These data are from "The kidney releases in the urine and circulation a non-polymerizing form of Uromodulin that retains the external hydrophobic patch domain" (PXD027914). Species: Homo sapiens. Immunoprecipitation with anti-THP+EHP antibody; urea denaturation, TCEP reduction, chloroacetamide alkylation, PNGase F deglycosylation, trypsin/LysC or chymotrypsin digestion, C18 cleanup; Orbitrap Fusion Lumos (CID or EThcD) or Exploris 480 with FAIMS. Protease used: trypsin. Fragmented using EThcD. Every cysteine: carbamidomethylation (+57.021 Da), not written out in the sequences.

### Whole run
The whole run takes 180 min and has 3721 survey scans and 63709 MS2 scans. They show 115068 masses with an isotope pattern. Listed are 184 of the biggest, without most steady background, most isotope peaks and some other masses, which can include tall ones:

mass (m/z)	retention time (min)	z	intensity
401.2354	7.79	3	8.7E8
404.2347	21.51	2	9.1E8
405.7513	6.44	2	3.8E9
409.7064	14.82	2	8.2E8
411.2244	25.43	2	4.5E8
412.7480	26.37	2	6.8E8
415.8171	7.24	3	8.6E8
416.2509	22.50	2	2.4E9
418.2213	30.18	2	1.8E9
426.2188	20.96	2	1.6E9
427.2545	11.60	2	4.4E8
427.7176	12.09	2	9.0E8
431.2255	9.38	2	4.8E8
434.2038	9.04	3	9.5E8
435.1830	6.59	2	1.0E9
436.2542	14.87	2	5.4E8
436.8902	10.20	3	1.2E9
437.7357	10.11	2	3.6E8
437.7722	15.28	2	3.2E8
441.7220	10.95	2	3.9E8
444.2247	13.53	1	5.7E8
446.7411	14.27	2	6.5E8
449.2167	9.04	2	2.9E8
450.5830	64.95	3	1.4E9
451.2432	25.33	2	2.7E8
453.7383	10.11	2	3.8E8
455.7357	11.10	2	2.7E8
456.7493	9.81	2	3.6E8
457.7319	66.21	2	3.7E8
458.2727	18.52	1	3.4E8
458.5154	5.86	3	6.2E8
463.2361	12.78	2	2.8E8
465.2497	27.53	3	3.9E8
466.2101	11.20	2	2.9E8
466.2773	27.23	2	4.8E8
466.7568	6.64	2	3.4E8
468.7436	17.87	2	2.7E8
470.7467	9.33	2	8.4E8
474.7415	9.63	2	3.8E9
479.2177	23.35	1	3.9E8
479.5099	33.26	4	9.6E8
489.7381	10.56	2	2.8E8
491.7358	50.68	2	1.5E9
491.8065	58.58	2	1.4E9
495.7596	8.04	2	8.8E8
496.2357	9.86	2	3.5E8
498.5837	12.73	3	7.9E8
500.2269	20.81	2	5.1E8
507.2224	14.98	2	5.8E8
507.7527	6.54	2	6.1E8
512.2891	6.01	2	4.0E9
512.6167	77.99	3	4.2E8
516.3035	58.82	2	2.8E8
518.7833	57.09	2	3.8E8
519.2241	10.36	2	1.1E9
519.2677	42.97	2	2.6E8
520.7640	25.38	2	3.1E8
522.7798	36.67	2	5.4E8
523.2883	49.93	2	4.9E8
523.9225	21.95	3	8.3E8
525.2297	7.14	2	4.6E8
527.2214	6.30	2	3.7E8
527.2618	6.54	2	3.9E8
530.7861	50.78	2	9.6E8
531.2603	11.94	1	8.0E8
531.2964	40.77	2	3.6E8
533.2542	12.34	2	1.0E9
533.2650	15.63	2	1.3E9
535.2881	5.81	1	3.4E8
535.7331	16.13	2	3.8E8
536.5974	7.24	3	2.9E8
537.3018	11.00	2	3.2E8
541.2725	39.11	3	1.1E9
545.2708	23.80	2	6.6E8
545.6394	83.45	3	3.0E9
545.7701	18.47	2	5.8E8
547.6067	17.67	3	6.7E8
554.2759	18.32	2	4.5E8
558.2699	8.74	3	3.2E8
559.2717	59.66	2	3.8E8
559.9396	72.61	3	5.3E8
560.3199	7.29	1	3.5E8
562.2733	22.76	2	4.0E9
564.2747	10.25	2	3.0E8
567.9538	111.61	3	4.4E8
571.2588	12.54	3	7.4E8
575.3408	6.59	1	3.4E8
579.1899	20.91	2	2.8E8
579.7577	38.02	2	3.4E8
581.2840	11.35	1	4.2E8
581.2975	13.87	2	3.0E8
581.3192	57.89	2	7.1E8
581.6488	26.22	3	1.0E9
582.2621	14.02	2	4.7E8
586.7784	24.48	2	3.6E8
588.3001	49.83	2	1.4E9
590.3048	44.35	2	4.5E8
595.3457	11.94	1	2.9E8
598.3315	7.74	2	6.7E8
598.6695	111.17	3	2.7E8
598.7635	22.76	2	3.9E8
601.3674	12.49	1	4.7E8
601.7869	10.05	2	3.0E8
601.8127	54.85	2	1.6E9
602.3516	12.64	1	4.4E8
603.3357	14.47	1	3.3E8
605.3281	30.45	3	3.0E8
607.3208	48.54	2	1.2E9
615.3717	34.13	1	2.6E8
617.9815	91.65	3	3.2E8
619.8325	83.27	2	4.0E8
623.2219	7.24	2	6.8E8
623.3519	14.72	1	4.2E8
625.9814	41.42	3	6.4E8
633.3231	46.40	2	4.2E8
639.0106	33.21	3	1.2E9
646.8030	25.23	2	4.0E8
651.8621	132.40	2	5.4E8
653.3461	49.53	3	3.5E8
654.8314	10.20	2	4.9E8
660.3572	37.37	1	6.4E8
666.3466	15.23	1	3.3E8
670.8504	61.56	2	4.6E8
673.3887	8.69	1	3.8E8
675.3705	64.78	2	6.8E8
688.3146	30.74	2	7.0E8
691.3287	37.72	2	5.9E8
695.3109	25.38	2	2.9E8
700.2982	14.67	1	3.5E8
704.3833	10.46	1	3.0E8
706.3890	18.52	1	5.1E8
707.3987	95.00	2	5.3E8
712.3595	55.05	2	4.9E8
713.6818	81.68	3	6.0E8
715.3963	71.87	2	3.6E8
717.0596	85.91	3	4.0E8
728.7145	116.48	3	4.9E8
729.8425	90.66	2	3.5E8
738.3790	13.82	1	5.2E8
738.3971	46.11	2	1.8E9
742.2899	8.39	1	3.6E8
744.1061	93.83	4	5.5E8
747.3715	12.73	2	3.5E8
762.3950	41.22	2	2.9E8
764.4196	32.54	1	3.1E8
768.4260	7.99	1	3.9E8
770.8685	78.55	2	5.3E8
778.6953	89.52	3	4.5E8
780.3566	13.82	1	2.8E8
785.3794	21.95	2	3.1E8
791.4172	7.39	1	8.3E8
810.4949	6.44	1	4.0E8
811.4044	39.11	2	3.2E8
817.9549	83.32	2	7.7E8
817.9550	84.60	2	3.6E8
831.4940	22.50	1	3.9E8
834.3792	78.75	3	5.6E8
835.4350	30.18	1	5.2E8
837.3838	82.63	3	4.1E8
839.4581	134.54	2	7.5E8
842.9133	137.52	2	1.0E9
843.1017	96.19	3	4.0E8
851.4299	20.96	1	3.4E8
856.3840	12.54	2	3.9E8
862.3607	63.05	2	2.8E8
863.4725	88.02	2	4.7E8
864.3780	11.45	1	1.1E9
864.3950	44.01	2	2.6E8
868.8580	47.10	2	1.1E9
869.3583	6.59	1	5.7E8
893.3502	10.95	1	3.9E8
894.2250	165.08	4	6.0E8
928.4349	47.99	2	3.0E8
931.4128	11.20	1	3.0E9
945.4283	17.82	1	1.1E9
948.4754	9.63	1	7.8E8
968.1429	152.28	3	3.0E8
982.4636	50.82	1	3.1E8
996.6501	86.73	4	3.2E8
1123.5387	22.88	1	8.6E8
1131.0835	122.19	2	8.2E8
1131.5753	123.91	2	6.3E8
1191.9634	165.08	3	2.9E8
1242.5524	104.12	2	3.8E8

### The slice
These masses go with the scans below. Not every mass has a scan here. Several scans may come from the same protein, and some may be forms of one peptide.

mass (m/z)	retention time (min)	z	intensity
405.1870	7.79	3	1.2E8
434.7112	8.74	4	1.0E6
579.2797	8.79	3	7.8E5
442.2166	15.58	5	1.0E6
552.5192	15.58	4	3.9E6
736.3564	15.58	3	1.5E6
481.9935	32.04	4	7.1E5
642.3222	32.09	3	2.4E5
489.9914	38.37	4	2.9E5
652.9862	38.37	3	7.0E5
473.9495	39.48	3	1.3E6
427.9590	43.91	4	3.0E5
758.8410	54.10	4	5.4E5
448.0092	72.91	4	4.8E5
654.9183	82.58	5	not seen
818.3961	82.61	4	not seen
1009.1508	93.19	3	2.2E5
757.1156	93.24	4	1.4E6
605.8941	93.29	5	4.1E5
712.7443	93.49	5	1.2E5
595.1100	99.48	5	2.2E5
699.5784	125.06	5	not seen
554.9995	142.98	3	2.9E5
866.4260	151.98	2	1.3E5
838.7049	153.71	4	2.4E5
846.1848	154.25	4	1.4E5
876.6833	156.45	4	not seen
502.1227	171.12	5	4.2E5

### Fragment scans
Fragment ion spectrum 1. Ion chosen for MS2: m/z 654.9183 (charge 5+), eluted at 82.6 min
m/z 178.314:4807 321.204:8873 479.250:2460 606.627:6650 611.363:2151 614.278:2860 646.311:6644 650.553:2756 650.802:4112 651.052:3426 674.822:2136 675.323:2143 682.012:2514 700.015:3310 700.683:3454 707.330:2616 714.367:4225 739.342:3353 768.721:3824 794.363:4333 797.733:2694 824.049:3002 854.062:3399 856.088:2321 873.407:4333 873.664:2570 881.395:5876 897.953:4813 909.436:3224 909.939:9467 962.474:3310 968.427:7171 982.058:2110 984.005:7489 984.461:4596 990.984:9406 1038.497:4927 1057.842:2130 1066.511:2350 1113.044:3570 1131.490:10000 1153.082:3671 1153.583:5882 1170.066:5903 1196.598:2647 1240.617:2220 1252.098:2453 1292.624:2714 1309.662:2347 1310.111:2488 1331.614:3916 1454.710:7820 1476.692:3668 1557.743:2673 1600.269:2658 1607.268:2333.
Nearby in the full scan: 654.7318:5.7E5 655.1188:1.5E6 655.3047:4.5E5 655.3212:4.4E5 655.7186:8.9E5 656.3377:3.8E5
Fragment annotation: 682.01 = y17+++; 1557.74 = y26++; 646.31 = z10++; 674.82 = z11++; 739.34 = z12++; 909.44 = z15++; 606.63 = z15+++; 714.37 = z18+++; 768.72 = z19+++; 797.73 = z20+++; 984.46 = z25+++; 614.28 = b10++; 321.20 = c2; 707.33 = c5; 794.36 = c6; 881.40 = c7; 968.43 = c8; 1131.49 = c9; 1454.71 = c12; 897.95 = c15++; 962.47 = c16++; 990.98 = c17++; 1113.04 = c19++; 1170.07 = c20++; 1331.61 = c22++; 1038.50 = c26+++; 611.36 = z5+H; 1292.62 = z10+H; 675.32 = z11++ 13C
Possible identities:
1. RFEPCSSSYLPLRPSEGFPNYCTPPRR: 0.99
Source protein: Keratinocyte proline-rich protein (KPRP, Q5T749) (or a close relative), a common contaminant

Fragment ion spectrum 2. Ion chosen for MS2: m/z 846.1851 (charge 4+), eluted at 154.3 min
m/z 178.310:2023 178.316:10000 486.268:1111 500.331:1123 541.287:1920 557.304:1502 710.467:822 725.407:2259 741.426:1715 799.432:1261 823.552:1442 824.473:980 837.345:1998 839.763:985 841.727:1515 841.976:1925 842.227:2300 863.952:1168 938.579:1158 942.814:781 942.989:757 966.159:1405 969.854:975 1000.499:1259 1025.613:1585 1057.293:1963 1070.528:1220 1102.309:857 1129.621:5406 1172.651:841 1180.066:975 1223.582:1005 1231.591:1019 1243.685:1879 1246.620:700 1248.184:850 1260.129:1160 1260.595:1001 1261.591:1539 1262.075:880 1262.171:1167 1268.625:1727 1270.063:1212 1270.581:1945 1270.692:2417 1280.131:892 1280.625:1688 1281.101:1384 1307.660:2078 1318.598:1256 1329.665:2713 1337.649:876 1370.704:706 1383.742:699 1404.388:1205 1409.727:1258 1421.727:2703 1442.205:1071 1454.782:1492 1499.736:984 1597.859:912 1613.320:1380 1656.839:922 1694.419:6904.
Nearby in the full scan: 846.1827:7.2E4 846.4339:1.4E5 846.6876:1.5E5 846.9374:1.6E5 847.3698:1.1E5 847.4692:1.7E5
Fragment annotation: 486.27 = y4; 557.30 = y5; 741.43 = y7; 1613.32 = y30++; 541.29 = z5; 725.41 = z7; 824.47 = z8; 1383.74 = z13; 1656.84 = z16; 1070.53 = z20++; 1442.21 = z27++; 500.33 = c4; 710.47 = c6; 823.55 = c7; 938.58 = c8; 1025.61 = c9; 1172.65 = c10; 1243.69 = c11; 1597.86 = c14; 799.43 = c14++; 863.95 = c15++; 942.99 = c17++; 1000.50 = c18++; 1280.13 = c23++; 1329.67 = c24++; 1421.73 = c26++; 1280.63 = c23++ 13C
Possible identities:
1. RVINLPLDSM[Oxidation]AAPWETGDTFPDVVAIAPDVR: 0.99
Source protein: N-acetylmuramoyl-L-alanine amidase (PGLYRP2, Q96PD5)

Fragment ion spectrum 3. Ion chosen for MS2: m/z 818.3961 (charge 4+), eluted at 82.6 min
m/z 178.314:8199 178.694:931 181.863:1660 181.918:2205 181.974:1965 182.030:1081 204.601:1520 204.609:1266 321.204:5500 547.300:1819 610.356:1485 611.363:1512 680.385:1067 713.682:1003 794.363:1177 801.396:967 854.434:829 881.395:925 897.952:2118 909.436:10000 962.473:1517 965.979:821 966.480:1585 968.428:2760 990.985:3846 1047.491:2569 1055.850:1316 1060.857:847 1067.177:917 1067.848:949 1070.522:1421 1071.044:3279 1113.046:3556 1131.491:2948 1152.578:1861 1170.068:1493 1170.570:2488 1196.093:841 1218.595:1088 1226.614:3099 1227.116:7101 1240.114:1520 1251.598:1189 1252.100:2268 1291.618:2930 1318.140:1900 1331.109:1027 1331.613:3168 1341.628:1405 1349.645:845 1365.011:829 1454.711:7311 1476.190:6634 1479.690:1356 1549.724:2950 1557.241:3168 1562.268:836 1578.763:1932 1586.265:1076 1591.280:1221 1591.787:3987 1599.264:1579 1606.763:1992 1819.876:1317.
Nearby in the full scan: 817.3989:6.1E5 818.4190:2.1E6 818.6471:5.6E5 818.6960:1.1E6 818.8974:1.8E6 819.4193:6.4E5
Same neutral mass as scan 1, in a different charge state and at about the same time. Recurring here: scan 1's c12, c15++, c16++, c17++, c19++, c20++, c22++ and z15++.
Fragment annotation: 610.36 = z5; 1047.49 = z8; 1291.62 = z10; 909.44 = z15++; 965.98 = z16++; 1071.04 = z18++; 1152.58 = z19++; 1196.09 = z20++; 1476.19 = z25++; 1549.72 = z26++; 321.20 = c2; 547.30 = c4; 794.36 = c6; 881.40 = c7; 968.43 = c8; 1131.49 = c9; 1341.63 = c11; 1454.71 = c12; 854.43 = c14++; 897.95 = c15++; 962.47 = c16++; 990.99 = c17++; 1113.05 = c19++; 1170.07 = c20++; 1251.60 = c21++; 1331.61 = c22++; 1557.24 = c26++; 611.36 = z5+H; 1349.65 = z11+H; 966.48 = z16++ 13C; 1170.57 = c20++ 13C; 1252.10 = c21++ 13C
Possible identities:
1. RFEPCSSSYLPLRPSEGFPNYCTPPRR: 0.99
Source protein: Keratinocyte proline-rich protein (KPRP, Q5T749) (or a close relative), a common contaminant

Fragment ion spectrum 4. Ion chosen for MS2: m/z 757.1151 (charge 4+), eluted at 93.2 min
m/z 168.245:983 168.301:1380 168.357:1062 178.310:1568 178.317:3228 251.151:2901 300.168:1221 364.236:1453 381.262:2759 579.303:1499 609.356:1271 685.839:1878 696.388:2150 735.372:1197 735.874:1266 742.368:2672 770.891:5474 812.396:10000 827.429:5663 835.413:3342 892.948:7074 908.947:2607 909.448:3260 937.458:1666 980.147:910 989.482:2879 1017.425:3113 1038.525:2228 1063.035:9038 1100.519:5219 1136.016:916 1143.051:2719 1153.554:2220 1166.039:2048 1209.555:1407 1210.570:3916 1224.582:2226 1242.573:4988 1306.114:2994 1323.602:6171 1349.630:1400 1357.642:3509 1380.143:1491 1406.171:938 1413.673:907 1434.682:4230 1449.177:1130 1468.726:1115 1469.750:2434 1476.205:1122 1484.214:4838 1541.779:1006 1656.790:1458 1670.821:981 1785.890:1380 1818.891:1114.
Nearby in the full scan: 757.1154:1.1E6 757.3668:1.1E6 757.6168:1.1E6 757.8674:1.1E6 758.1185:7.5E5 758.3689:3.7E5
Fragment annotation: 579.30 = z5; 742.37 = z6; 1017.43 = z8; 1242.57 = z10; 685.84 = z11++; 1469.75 = z12; 735.37 = z12++; 770.89 = z13++; 835.41 = z14++; 908.95 = z15++; 937.46 = z16++; 1100.52 = z19++; 1166.04 = z20++; 1209.56 = z21++; 1323.60 = z23++; 1380.14 = z24++; 251.15 = b2; 364.24 = b3; 381.26 = c3; 609.36 = c5; 696.39 = c6; 827.43 = c7; 1038.53 = c9; 1153.55 = c10; 1210.57 = c11; 1357.64 = c12; 1656.79 = c15; 892.95 = c16++; 1063.04 = c19++; 1143.05 = c20++; 1224.58 = c21++; 1306.11 = c22++; 1349.63 = c23++; 1406.17 = c24++; 1434.68 = c25++; 1468.73 = y12-NH3; 1541.78 = z13+H; 1670.82 = z14+H; 735.87 = z12++ 13C; 909.45 = z15++ 13C
Possible identities:
1. IHIMPSMNPDGFEAVKKPDCYYSIGR: 0.99
Source protein: Carboxypeptidase M (CPM, P14384)

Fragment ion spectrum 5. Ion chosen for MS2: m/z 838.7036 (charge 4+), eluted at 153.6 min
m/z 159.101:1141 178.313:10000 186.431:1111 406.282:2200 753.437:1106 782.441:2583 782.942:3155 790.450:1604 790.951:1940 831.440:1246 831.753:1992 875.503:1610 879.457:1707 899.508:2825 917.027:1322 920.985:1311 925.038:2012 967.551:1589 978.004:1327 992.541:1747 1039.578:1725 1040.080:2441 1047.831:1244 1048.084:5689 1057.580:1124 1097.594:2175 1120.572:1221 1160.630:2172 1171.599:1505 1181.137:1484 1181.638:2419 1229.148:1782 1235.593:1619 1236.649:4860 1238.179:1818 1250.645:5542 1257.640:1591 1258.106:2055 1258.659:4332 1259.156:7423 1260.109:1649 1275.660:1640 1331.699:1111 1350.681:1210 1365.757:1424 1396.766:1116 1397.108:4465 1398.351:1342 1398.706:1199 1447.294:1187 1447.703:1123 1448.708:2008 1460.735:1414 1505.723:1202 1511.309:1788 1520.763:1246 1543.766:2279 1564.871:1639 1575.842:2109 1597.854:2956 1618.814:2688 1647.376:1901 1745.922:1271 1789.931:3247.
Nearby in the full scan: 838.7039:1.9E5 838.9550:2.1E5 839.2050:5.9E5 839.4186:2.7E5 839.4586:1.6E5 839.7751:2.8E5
Fragment annotation: 790.45 = y15++; 875.50 = y17++; 925.04 = y18++; 159.10 = z1; 782.44 = z15++; 917.03 = z18++; 967.55 = z19++; 1039.58 = z21++; 1181.14 = z24++; 879.46 = c8; 992.54 = c9; 1160.63 = c11; 1275.66 = c12; 1520.76 = c15; 1789.93 = c18; 1597.85 = c32++; 1618.81 = c16-H; 782.94 = z15++ 13C; 790.95 = y15++ 13C; 1040.08 = z21++ 13C; 1181.64 = z24++ 13C
Possible identities:
1. EGKEYGVVLAPDGSTVAVEPLLAGLEAGLQGRR: 0.90
Source protein: N-acetylmuramoyl-L-alanine amidase (PGLYRP2, Q96PD5)

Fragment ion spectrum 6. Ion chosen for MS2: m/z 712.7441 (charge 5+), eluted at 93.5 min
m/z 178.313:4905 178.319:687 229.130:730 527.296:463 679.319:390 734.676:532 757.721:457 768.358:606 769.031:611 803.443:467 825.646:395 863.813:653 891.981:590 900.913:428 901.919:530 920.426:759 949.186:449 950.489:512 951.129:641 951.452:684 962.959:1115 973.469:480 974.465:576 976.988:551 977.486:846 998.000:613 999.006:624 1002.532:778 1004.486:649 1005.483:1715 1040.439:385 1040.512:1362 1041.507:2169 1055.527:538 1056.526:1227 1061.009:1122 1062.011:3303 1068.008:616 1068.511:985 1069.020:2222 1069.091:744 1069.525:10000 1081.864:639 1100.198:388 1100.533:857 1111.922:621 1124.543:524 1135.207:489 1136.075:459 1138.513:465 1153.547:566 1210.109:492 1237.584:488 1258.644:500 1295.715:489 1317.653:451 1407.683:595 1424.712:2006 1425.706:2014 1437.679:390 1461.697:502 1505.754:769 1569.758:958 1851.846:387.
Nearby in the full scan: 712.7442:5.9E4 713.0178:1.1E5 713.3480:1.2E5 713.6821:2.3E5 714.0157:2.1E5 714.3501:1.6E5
Fragment annotation: 900.91 = z14++; 734.68 = z18+++; 1100.20 = z27+++; 803.44 = c7; 1258.64 = c11; 998.00 = c18++; 1136.08 = c20++; 757.72 = c20+++; 974.47 = c25+++; 1062.01 = b19-H2O++; 1100.53 = z27+++ 13C
Possible identities:
1. SSALQWLTPEQTSGKEHPYLFSQCQAIHCR: 0.90
Source protein: Leukotriene A-4 hydrolase (LTA4H, P09960)

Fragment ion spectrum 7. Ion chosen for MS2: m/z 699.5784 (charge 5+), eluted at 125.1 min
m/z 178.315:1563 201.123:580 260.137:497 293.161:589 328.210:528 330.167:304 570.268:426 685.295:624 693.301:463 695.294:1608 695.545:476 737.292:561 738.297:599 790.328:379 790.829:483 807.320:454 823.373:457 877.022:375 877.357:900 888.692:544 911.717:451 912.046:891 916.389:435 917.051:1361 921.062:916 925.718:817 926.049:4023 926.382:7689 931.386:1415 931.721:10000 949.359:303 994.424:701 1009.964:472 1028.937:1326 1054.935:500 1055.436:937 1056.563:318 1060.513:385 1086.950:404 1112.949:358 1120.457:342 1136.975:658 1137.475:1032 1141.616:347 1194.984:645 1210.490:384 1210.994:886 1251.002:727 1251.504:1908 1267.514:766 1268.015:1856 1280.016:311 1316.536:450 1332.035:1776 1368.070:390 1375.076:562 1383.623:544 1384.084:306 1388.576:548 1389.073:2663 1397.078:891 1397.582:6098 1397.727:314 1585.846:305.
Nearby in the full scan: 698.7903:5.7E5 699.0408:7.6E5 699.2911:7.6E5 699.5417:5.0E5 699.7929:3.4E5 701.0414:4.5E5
Fragment annotation: 1056.56 = z27+++; 917.05 = b16++; 328.21 = c3
Possible identities:
1. GRPKLLQLPLGFLYVHHTYVPAPPCTDFTR: 0.60
Source protein: N-acetylmuramoyl-L-alanine amidase (PGLYRP2, Q96PD5), if the peptide is right

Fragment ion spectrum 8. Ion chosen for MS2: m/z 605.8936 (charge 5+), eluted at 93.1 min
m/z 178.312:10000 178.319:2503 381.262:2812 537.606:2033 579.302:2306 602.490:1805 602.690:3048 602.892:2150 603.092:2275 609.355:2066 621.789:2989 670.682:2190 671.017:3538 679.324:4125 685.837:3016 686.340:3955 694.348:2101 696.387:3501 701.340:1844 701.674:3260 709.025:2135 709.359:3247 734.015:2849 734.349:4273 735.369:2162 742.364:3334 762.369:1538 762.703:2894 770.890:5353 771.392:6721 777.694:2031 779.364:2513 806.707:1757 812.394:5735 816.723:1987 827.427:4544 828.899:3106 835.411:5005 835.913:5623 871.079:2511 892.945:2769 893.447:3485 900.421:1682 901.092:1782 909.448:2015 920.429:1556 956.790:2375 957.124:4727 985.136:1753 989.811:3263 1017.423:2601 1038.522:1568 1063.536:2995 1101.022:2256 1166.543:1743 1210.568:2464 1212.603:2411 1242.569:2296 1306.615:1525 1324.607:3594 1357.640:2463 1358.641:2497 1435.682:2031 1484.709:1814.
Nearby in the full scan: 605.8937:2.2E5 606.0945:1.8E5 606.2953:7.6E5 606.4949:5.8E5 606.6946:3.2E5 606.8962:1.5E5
The same neutral mass as scan 4, at another charge and at about the same time. The peaks in common include scan 4's z5, z6, z8, z10, z11++, z12++, z13++ and z14++.
Fragment annotation: 701.34 = y18+++; 579.30 = z5; 742.36 = z6; 1017.42 = z8; 1242.57 = z10; 621.79 = z10++; 685.84 = z11++; 735.37 = z12++; 770.89 = z13++; 835.41 = z14++; 734.02 = z19+++; 777.69 = z20+++; 806.71 = z21+++; 920.43 = z24+++; 381.26 = c3; 609.36 = c5; 696.39 = c6; 827.43 = c7; 1038.52 = c9; 1210.57 = c11; 1357.64 = c12; 679.32 = c12++; 779.36 = c14++; 828.90 = c15++; 892.95 = c16++; 670.68 = c18+++; 709.03 = c19+++; 762.37 = c20+++; 816.72 = c21+++; 871.08 = c22+++; 956.79 = c25+++; 602.49 = precursor-NH3^5; 602.69 = precursor-NH3^5 13C; 602.89 = precursor-NH3^5 13C2; 603.09 = precursor-NH3^5 13C3; 671.02 = c18+++ 13C; 686.34 = z11++ 13C; 701.67 = y18+++ 13C; 709.36 = c19+++ 13C; 734.35 = z19+++ 13C; 762.70 = c20+++ 13C; 771.39 = z13++ 13C; 835.91 = z14++ 13C; 893.45 = c16++ 13C; 957.12 = c25+++ 13C; 1358.64 = c12 13C
Possible identities:
1. IHIMPSMNPDGFEAVKKPDCYYSIGR: 0.99
Source protein: Carboxypeptidase M (CPM, P14384)

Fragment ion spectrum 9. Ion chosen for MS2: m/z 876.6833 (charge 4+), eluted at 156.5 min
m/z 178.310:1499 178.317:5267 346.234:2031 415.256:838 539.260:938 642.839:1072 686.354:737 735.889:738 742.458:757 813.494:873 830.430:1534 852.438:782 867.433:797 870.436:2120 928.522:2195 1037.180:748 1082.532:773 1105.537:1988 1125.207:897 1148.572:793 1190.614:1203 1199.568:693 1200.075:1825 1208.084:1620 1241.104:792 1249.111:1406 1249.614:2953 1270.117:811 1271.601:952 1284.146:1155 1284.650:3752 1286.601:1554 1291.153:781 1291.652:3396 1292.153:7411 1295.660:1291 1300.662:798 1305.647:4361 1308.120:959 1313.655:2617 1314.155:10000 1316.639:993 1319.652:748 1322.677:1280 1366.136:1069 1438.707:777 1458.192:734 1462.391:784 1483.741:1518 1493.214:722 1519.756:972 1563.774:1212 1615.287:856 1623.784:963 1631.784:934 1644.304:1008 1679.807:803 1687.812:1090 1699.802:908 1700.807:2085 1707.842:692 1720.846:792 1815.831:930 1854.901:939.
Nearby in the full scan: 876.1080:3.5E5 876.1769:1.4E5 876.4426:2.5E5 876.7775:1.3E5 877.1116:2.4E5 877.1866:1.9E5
Fragment annotation: 539.26 = z5; 867.43 = z8; 1295.66 = z12; 1700.81 = z15; 1308.12 = z23++; 852.44 = c14++; 1105.54 = c18++; 1319.65 = c22++; 1483.74 = c25++; 1644.30 = c28++; 1687.81 = c29++; 1699.80 = y15-NH3; 1249.61 = b10-NH3
Possible identities:
1. FLFPRPDQQHSVAYTFEEDIVTTVQASYSK: 0.90
Source protein: Cholesteryl ester transfer protein (CETP, P11597)

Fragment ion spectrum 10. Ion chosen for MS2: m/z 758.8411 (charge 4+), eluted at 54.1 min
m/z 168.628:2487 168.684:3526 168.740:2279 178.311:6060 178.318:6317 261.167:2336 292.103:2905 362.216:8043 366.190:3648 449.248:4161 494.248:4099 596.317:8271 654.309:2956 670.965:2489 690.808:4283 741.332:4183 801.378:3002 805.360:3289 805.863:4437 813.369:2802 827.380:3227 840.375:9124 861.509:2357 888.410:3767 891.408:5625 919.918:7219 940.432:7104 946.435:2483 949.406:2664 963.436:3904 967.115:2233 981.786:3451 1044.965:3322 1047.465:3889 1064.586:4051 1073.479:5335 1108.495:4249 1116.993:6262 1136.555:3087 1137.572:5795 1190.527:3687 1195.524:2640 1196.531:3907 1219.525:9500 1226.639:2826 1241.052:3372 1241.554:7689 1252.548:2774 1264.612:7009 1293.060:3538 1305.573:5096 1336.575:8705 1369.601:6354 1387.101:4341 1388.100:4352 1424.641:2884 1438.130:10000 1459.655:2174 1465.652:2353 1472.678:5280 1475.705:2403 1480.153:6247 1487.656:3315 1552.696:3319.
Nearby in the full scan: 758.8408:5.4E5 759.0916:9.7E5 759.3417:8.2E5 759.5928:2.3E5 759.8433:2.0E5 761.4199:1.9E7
Fragment annotation: 813.37 = y14++; 670.97 = y17+++; 654.31 = z5; 801.38 = z6; 888.41 = z7; 1108.50 = z9; 1195.52 = z10; 1252.55 = z11; 690.81 = z12++; 741.33 = z13++; 805.36 = z14++; 949.41 = z16++; 1047.47 = z18++; 1219.53 = z21++; 1293.06 = z22++; 1336.58 = z23++; 1387.10 = z24++; 261.17 = c2; 362.22 = c3; 449.25 = c4; 596.32 = c5; 940.43 = c8; 1136.56 = c10; 1264.61 = c11; 1424.64 = c12; 1552.70 = c13; 827.38 = c14++; 891.41 = c15++; 919.92 = c16++; 963.44 = c17++; 1044.97 = c18++; 1073.48 = c19++; 1116.99 = c20++; 1190.53 = c21++; 1241.05 = c22++; 1305.57 = c23++; 1369.60 = c24++; 1438.13 = c25++; 946.44 = z8+H; 1196.53 = z10+H; 805.86 = z14++ 13C; 1241.55 = c22++ 13C
Possible identities:
1. SRTSFSPCVPQCQTQGSYGSFTEQHR: 0.99
Source protein: Keratinocyte proline-rich protein (KPRP, Q5T749) (or a close relative), a common contaminant

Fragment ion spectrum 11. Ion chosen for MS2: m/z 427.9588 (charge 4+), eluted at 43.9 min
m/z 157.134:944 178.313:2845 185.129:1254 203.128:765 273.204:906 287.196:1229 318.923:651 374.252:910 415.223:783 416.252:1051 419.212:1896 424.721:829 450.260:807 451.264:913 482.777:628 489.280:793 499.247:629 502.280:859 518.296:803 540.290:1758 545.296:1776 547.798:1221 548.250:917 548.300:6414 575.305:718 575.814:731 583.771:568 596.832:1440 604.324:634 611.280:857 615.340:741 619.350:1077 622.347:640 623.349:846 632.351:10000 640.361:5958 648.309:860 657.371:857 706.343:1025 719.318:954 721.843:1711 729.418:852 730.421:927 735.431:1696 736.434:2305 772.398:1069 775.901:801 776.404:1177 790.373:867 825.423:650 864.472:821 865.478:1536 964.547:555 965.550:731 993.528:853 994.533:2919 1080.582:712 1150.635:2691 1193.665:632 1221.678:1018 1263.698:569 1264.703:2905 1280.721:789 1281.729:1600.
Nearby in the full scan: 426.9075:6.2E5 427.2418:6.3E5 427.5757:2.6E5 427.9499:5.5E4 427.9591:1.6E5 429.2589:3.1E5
Fragment annotation: 583.77 = y9++; 415.22 = z3; 615.34 = z5; 611.28 = z10++; 719.32 = z12++; 273.20 = c2; 374.25 = c3; 489.28 = c4; 657.37 = c6; 772.40 = c7; 548.25 = c9++; 648.31 = c11++; 721.84 = c12++; 790.37 = c13++
Possible identities:
1. VRTDAPDCYLSFHK: 0.99
Source protein: Cholesteryl ester transfer protein (CETP, P11597)

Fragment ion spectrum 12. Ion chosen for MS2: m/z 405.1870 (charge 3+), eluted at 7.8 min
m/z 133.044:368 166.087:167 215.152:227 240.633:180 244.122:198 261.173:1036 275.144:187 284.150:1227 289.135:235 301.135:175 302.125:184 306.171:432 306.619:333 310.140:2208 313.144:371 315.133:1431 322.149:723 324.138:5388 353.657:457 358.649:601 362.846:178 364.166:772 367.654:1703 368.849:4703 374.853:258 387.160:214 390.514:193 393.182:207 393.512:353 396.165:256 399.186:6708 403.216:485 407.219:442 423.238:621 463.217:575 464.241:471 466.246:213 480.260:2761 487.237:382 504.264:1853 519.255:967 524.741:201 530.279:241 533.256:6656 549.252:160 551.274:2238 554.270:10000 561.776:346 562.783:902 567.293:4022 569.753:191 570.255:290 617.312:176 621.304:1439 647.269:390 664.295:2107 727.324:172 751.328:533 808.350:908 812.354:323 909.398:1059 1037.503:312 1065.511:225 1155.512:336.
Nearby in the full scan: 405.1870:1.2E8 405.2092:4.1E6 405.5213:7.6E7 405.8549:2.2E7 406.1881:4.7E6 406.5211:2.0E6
Fragment annotation: 463.22 = y7++; 306.17 = z2; 1037.50 = z8; 519.26 = z8++; 289.14 = b2; 909.40 = c7; 133.04 = a1; 399.19 = precursor-H2O+++
Possible identities:
1. CKECDKAFR: 0.75
Source protein: Zinc finger protein 766 (ZNF766, Q5HY98), if the peptide is right

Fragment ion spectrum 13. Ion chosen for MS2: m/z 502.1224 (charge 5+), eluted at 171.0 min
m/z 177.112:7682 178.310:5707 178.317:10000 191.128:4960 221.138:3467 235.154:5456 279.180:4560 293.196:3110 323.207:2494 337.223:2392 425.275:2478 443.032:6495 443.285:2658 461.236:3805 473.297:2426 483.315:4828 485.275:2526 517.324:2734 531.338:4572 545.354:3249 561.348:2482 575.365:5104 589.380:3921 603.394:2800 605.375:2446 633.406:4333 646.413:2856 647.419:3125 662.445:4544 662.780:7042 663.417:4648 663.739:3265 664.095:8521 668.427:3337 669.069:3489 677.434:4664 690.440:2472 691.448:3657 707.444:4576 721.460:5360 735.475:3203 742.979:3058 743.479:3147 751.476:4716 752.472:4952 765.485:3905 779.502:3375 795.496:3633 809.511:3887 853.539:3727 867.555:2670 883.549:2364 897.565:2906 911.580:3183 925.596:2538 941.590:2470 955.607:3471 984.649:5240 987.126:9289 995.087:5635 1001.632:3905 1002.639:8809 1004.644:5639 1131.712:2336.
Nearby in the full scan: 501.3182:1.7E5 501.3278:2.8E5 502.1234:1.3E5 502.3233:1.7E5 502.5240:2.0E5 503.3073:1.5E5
Fragment annotation: nothing assigned
Possible identities: none found

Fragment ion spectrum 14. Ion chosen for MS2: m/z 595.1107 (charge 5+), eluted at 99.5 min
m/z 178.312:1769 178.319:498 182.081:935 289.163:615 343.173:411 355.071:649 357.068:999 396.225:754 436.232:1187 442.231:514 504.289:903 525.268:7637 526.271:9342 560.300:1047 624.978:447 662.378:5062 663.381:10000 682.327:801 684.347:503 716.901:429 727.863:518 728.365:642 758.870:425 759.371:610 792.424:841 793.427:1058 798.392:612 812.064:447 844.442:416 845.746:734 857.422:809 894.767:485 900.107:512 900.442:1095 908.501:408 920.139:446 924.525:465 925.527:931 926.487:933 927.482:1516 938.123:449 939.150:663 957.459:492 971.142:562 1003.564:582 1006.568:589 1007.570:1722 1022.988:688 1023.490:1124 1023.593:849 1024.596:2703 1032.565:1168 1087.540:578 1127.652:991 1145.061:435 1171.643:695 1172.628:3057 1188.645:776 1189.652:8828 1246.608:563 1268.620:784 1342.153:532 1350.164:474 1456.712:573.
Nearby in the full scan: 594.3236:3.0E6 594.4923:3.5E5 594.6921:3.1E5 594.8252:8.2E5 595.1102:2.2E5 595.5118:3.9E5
Fragment annotation: 927.48 = z17++; 844.44 = z23+++; 442.23 = c4; 560.30 = c10++; 716.90 = c13++
Possible identities:
1. TPEPRPSLSHLLSQYYGAGVARDPGFR: 0.60
Source protein: N-acetylmuramoyl-L-alanine amidase (PGLYRP2, Q96PD5), if the peptide is right

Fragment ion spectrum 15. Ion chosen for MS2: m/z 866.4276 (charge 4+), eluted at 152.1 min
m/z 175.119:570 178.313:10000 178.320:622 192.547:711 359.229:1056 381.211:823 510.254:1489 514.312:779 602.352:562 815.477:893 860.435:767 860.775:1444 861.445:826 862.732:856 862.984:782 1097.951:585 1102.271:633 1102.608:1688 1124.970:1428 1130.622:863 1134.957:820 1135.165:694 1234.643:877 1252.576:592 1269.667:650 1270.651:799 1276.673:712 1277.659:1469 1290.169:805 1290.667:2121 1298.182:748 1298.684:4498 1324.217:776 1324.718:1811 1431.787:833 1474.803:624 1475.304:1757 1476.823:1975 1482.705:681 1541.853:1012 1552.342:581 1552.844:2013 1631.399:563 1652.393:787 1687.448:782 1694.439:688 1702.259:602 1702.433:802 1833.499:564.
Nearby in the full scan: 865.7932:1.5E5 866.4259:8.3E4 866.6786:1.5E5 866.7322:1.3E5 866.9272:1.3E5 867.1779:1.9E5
Fragment annotation: nothing assigned
Possible identities: not identified

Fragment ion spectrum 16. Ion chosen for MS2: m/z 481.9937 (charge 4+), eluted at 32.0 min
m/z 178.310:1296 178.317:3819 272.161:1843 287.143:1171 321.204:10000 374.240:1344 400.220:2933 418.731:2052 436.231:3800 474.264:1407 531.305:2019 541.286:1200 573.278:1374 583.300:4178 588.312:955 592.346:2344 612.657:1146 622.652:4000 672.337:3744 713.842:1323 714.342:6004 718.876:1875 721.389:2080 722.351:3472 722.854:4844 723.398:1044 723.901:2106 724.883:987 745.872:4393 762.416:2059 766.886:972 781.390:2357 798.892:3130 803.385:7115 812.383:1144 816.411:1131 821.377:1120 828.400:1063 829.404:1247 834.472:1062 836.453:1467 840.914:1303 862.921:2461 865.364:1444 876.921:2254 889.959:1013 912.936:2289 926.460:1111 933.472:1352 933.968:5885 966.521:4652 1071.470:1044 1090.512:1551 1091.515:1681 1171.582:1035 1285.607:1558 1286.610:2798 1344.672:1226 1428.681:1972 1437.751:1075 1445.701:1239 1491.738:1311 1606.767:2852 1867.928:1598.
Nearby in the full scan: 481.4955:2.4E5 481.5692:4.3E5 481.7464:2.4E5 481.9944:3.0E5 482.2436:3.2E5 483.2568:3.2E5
Fragment annotation: 865.36 = z7; 1090.51 = z9; 672.34 = z11++; 745.87 = z12++; 803.39 = z13++; 876.92 = z14++; 474.26 = b7++; 321.20 = c2; 436.23 = c3; 583.30 = c4; 836.45 = c6; 418.73 = c6++; 531.31 = c8++; 718.88 = c11++; 798.89 = c12++; 862.92 = c13++; 1091.52 = z9+H; 1344.67 = z11+H; 1491.74 = z12+H; 1606.77 = z13+H
Possible identities:
1. RFDFRPKPDPYCQAK: 0.99
Source protein: Bis(monoacylglycero)phosphate synthase CLN5 (CLN5, O75503)

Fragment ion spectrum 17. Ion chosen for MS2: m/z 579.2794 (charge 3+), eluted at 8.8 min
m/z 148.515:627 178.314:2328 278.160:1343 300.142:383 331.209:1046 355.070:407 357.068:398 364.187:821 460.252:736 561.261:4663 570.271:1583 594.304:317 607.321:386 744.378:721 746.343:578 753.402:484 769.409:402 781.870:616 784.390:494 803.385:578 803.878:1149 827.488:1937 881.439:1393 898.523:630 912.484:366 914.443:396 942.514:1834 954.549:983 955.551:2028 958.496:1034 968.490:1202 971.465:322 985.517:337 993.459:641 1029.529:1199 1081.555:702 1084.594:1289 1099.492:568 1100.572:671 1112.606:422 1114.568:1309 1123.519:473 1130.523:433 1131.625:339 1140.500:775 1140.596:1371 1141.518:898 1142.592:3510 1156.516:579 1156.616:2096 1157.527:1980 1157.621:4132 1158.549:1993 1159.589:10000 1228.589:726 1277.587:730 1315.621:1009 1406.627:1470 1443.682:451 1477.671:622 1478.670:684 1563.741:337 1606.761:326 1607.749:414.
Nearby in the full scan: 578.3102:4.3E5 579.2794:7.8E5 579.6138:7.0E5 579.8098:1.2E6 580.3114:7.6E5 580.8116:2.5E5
Fragment annotation: 993.46 = z8; 1130.52 = z9; 1277.59 = z10; 1406.63 = z11; 1477.67 = z12; 803.39 = z13++; 331.21 = c3; 460.25 = c4; 607.32 = c5; 744.38 = c6; 881.44 = c7; 1081.56 = c9; 1228.59 = c10; 1315.62 = c11; 1443.68 = c12; 803.88 = c13++; 1478.67 = z12+H; 1606.76 = z13+H
Possible identities:
1. NKAEFHHSIM[Oxidation]SQYK: 0.99
Source protein: Desmoglein-1 (DSG1, Q02413), a common contaminant

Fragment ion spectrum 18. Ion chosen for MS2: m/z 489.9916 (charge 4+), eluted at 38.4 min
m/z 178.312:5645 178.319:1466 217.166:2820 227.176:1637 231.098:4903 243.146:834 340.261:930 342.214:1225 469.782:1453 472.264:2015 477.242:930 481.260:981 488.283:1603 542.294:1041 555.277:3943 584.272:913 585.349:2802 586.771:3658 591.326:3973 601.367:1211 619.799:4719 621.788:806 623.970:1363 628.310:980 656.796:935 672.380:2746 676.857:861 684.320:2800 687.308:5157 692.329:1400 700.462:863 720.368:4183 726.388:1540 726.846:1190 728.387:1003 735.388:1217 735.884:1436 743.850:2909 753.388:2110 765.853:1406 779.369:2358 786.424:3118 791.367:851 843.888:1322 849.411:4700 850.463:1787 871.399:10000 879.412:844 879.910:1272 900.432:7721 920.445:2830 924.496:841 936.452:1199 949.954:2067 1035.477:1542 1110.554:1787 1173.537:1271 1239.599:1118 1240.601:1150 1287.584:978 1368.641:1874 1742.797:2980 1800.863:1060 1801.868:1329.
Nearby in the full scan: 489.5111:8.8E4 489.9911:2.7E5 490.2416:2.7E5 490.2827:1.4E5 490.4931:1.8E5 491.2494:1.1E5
Fragment annotation: 488.28 = y4; 601.37 = y5; 692.33 = y12++; 879.41 = y15++; 472.26 = z4; 585.35 = z5; 672.38 = z6; 786.42 = z7; 555.28 = z10++; 619.80 = z11++; 684.32 = z12++; 765.85 = z13++; 871.40 = z15++; 623.97 = z16+++; 217.17 = c2; 591.33 = c5; 720.37 = c6; 849.41 = c7; 920.45 = c8; 1035.48 = c9; 586.77 = c10++; 687.31 = c12++; 743.85 = c13++; 779.37 = c14++; 843.89 = c15++; 900.43 = c16++; 924.50 = z8+H; 1110.55 = z10+H; 1239.60 = z11+H; 1368.64 = z12+H; 1742.80 = z15+H; 243.15 = KN internal; 879.91 = y15++ 13C; 1240.60 = z11+H 13C
Possible identities:
1. AKNPYEEADHNSLAEIR: 0.99
Source protein: Alpha-1,6-mannosylglycoprotein 6-beta-N-acetylglucosaminyltransferase A (MGAT5, Q09328)

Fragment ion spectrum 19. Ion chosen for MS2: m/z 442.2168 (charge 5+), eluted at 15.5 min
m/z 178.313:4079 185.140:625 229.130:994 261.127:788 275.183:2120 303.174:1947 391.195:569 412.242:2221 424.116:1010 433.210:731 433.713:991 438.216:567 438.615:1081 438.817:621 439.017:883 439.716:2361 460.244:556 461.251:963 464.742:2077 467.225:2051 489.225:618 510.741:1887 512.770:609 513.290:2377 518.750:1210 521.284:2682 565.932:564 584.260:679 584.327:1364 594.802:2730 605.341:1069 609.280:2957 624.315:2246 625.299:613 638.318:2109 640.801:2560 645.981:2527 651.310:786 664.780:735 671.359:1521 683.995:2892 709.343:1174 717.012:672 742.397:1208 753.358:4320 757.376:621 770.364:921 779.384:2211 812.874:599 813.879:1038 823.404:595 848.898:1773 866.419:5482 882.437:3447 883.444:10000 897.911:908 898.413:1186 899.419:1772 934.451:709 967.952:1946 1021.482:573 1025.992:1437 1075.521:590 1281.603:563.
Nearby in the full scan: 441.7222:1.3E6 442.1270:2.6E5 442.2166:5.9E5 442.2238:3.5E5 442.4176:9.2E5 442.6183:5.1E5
Fragment annotation: 261.13 = y7+++; 439.72 = y8++; 518.75 = y10++; 651.31 = z6; 467.23 = z9++; 510.74 = z10++; 584.26 = z11++; 640.80 = z12++; 812.87 = z15++; 565.93 = z16+++; 512.77 = b9++; 275.18 = c2; 412.24 = c3; 513.29 = c4; 584.33 = c5; 671.36 = c6; 742.40 = c7; 464.74 = c8++; 521.28 = c9++; 594.80 = c10++; 638.32 = c11++; 779.38 = c14++; 645.98 = c18+++; 684.00 = c19+++; 898.41 = y17-NH3++; 934.45 = z9+H; 1021.48 = z10+H; 1281.60 = z12+H; 438.62 = precursor-H2O^5; 438.82 = precursor-H2O^5 13C; 439.02 = precursor-H2O^5 13C2
Possible identities:
1. TRHTASAWLM[Oxidation]SAPNSGPHNR: 0.99
Source protein: N-acetylmuramoyl-L-alanine amidase (PGLYRP2, Q96PD5)

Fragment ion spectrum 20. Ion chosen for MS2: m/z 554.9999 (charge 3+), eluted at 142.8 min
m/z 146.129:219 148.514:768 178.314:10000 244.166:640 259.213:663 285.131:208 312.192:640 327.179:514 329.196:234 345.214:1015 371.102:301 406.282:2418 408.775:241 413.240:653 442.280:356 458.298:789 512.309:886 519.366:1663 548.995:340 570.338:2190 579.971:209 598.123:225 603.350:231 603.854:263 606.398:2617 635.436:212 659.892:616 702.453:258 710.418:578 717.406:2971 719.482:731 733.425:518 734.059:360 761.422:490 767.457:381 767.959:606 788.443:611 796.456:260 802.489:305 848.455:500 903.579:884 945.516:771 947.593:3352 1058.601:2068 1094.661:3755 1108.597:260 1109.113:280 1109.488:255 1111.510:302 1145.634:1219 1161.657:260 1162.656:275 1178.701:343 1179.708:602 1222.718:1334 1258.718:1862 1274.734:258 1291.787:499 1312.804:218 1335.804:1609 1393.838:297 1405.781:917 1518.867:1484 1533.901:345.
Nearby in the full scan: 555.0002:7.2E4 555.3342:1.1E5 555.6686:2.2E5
Fragment annotation: 244.17 = y2; 345.21 = y3; 458.30 = y4; 733.43 = y6; 848.46 = y7; 1161.66 = y10; 1274.73 = y11; 329.20 = z3; 442.28 = z4; 570.34 = z5; 717.41 = z6; 945.52 = z8; 1058.60 = z9; 1145.63 = z10; 1258.72 = z11; 1405.78 = z12; 1518.87 = z13; 702.45 = b6; 603.35 = b10++; 659.89 = b11++; 710.42 = b12++; 146.13 = c1; 259.21 = c2; 406.28 = c3; 519.37 = c4; 606.40 = c5; 719.48 = c6; 947.59 = c8; 1094.66 = c9; 1222.72 = c10; 1335.80 = c11; 1533.90 = c13; 767.46 = c13++; 549.00 = precursor-H2O+++; 312.19 = ITP internal; 603.85 = b10++ 13C; 767.96 = c13++ 13C; 1162.66 = y10 13C
Possible identities:
1. KLFLSLLDFQITPK: 0.99
Source protein: Cholesteryl ester transfer protein (CETP, P11597)

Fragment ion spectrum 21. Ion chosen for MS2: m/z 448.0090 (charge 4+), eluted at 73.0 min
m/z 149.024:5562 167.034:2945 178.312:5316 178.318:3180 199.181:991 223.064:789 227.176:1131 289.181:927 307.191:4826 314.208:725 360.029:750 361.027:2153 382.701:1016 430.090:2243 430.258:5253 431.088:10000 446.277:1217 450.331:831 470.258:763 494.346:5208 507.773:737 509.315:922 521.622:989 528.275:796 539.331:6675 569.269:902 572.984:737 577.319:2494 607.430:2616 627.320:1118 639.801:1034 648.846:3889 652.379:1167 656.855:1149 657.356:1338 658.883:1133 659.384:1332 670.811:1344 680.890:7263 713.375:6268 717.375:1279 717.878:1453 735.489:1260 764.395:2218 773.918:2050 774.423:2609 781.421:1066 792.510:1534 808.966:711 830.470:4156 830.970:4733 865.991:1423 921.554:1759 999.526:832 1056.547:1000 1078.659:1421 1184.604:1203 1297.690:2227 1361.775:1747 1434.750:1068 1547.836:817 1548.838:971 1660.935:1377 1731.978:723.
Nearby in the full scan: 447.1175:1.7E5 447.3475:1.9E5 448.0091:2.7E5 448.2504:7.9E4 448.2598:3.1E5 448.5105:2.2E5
Fragment annotation: 446.28 = y3; 507.77 = y8++; 656.86 = y11++; 521.62 = y13+++; 430.26 = z3; 713.38 = z6; 528.28 = z9++; 648.85 = z11++; 717.38 = z12++; 227.18 = b2; 494.35 = c4; 607.43 = c5; 735.49 = c6; 792.51 = c7; 921.55 = c8; 539.33 = c9++; 652.38 = c11++; 680.89 = c12++; 830.47 = c14++; 999.53 = z8+H; 1056.55 = z9+H; 1184.60 = z10+H; 1297.69 = z11+H; 1434.75 = z12+H; 1547.84 = z13+H; 199.18 = a2; 657.36 = y11++ 13C; 717.88 = z12++ 13C; 830.97 = c14++ 13C; 1548.84 = z13+H 13C
Possible identities:
1. LLLHLQGEREPGWIK: 0.99
Source protein: Cholesteryl ester transfer protein (CETP, P11597)

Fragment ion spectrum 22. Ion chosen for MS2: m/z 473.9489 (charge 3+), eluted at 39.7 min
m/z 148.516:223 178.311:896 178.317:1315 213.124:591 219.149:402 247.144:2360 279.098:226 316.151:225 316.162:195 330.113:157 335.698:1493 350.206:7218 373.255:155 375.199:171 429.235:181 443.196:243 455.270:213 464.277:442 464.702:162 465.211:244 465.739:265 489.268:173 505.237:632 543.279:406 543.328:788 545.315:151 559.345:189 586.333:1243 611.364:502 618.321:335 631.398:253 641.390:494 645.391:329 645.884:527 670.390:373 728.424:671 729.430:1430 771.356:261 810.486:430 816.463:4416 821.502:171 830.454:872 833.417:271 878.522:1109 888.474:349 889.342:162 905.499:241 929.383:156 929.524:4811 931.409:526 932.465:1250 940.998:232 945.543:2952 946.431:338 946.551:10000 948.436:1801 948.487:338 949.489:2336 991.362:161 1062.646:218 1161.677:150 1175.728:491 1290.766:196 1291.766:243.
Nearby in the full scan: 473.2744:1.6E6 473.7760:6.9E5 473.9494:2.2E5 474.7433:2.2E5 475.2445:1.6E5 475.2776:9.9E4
Fragment annotation: 559.35 = y5; 543.33 = z5; 810.49 = z8; 1161.68 = z11; 645.39 = z12++; 373.26 = c3; 611.36 = c5; 821.50 = c7; 878.52 = c8; 1062.65 = c10; 1175.73 = c11; 1290.77 = c12; 645.88 = c12++; 1291.77 = c12 13C
Possible identities:
1. NKITHLPGALLDK: 0.99
Source protein: Platelet glycoprotein V (GP5, P40197)

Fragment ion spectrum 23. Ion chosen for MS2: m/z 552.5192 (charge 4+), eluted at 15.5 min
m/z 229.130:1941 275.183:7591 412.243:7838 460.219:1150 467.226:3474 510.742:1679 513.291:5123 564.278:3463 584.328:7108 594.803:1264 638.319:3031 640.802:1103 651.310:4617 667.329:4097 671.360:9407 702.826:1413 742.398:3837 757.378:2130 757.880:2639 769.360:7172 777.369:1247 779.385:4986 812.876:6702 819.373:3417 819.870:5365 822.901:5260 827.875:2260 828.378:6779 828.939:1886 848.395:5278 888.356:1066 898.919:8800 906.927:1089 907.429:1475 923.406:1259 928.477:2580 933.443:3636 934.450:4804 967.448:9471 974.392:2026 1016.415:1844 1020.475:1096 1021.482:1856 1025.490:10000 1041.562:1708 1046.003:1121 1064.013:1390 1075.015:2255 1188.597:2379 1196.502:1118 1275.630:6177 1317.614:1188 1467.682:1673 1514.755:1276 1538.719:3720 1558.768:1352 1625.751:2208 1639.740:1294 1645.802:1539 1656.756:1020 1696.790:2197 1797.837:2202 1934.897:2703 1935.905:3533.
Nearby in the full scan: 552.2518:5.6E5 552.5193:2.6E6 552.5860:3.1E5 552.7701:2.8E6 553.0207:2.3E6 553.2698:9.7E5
The same neutral mass as scan 19, in a different charge state and at about the same time. Shared peaks include that scan's c10++, c11++, c14++, z6, z9++, z10++, z12++ and z15++.
Fragment annotation: 667.33 = y6; 777.37 = y14++; 906.93 = y17++; 564.28 = z5; 651.31 = z6; 933.44 = z9; 467.23 = z9++; 1020.48 = z10; 510.74 = z10++; 640.80 = z12++; 769.36 = z14++; 812.88 = z15++; 848.40 = z16++; 898.92 = z17++; 967.45 = z18++; 275.18 = c2; 412.24 = c3; 513.29 = c4; 584.33 = c5; 671.36 = c6; 742.40 = c7; 928.48 = c8; 1041.56 = c9; 1188.60 = c10; 594.80 = c10++; 1275.63 = c11; 638.32 = c11++; 779.39 = c14++; 822.90 = c15++; 1025.49 = c19++; 934.45 = z9+H; 1021.48 = z10+H; 1467.68 = z13+H; 1538.72 = z14+H; 1625.75 = z15+H; 1696.79 = z16+H; 1797.84 = z17+H; 1934.90 = z18+H; 907.43 = y17++ 13C; 1935.91 = z18+H 13C
Possible identities:
1. TRHTASAWLM[Oxidation]SAPNSGPHNR: 0.99
Source protein: N-acetylmuramoyl-L-alanine amidase (PGLYRP2, Q96PD5)

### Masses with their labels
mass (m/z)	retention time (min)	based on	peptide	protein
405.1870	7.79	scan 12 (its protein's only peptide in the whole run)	CKECDKAFR (uncertain)	ZNF766, if the peptide is right (rests on one peptide)
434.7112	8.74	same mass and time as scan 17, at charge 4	NKAEFHHSIM[Oxidation]SQYK	DSG1, a contaminant
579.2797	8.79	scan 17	NKAEFHHSIM[Oxidation]SQYK	DSG1, a contaminant
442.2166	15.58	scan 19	TRHTASAWLM[Oxidation]SAPNSGPHNR	PGLYRP2
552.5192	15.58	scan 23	TRHTASAWLM[Oxidation]SAPNSGPHNR	PGLYRP2
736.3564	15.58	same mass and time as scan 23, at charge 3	TRHTASAWLM[Oxidation]SAPNSGPHNR	PGLYRP2
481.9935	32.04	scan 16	RFDFRPKPDPYCQAK	CLN5
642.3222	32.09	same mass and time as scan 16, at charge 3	RFDFRPKPDPYCQAK	CLN5
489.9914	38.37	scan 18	AKNPYEEADHNSLAEIR	MGAT5
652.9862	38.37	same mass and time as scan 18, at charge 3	AKNPYEEADHNSLAEIR	MGAT5
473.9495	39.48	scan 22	NKITHLPGALLDK	GP5
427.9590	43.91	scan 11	VRTDAPDCYLSFHK	CETP
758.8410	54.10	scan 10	SRTSFSPCVPQCQTQGSYGSFTEQHR	KPRP (or a close relative), a contaminant
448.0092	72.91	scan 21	LLLHLQGEREPGWIK	CETP
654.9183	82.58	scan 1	RFEPCSSSYLPLRPSEGFPNYCTPPRR	KPRP (or a close relative), a contaminant
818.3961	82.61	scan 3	RFEPCSSSYLPLRPSEGFPNYCTPPRR	KPRP (or a close relative), a contaminant
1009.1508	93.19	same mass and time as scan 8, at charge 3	IHIMPSMNPDGFEAVKKPDCYYSIGR	CPM
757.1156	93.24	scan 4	IHIMPSMNPDGFEAVKKPDCYYSIGR	CPM
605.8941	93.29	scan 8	IHIMPSMNPDGFEAVKKPDCYYSIGR	CPM
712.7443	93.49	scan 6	SSALQWLTPEQTSGKEHPYLFSQCQAIHCR	LTA4H
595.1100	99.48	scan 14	TPEPRPSLSHLLSQYYGAGVARDPGFR (uncertain)	PGLYRP2, if the peptide is right
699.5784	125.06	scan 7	GRPKLLQLPLGFLYVHHTYVPAPPCTDFTR (uncertain)	PGLYRP2, if the peptide is right
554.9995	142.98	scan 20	KLFLSLLDFQITPK	CETP
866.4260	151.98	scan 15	unknown	-
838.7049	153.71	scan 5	EGKEYGVVLAPDGSTVAVEPLLAGLEAGLQGRR	PGLYRP2
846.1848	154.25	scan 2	RVINLPLDSM[Oxidation]AAPWETGDTFPDVVAIAPDVR	PGLYRP2
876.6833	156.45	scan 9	FLFPRPDQQHSVAYTFEEDIVTTVQASYSK	CETP
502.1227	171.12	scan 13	unknown	-

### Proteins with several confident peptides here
- Scans 1, 3 and 10: 2 peptides of Keratinocyte proline-rich protein (KPRP, Q5T749), a common contaminant. These scans cover residues 223-248 and 274-300 of its 579 residues.
- Scans 2, 5, 19 and 23: 3 peptides of N-acetylmuramoyl-L-alanine amidase (PGLYRP2, Q96PD5). These scans cover residues 46-65 and 104-166 of its 576 residues. Scans 7 and 14 may belong here too.
- Scans 9, 11, 20 and 21: 4 peptides of Cholesteryl ester transfer protein (CETP, P11597). These scans cover residues 153-181, 365-394 and 396-409 of its 493 residues.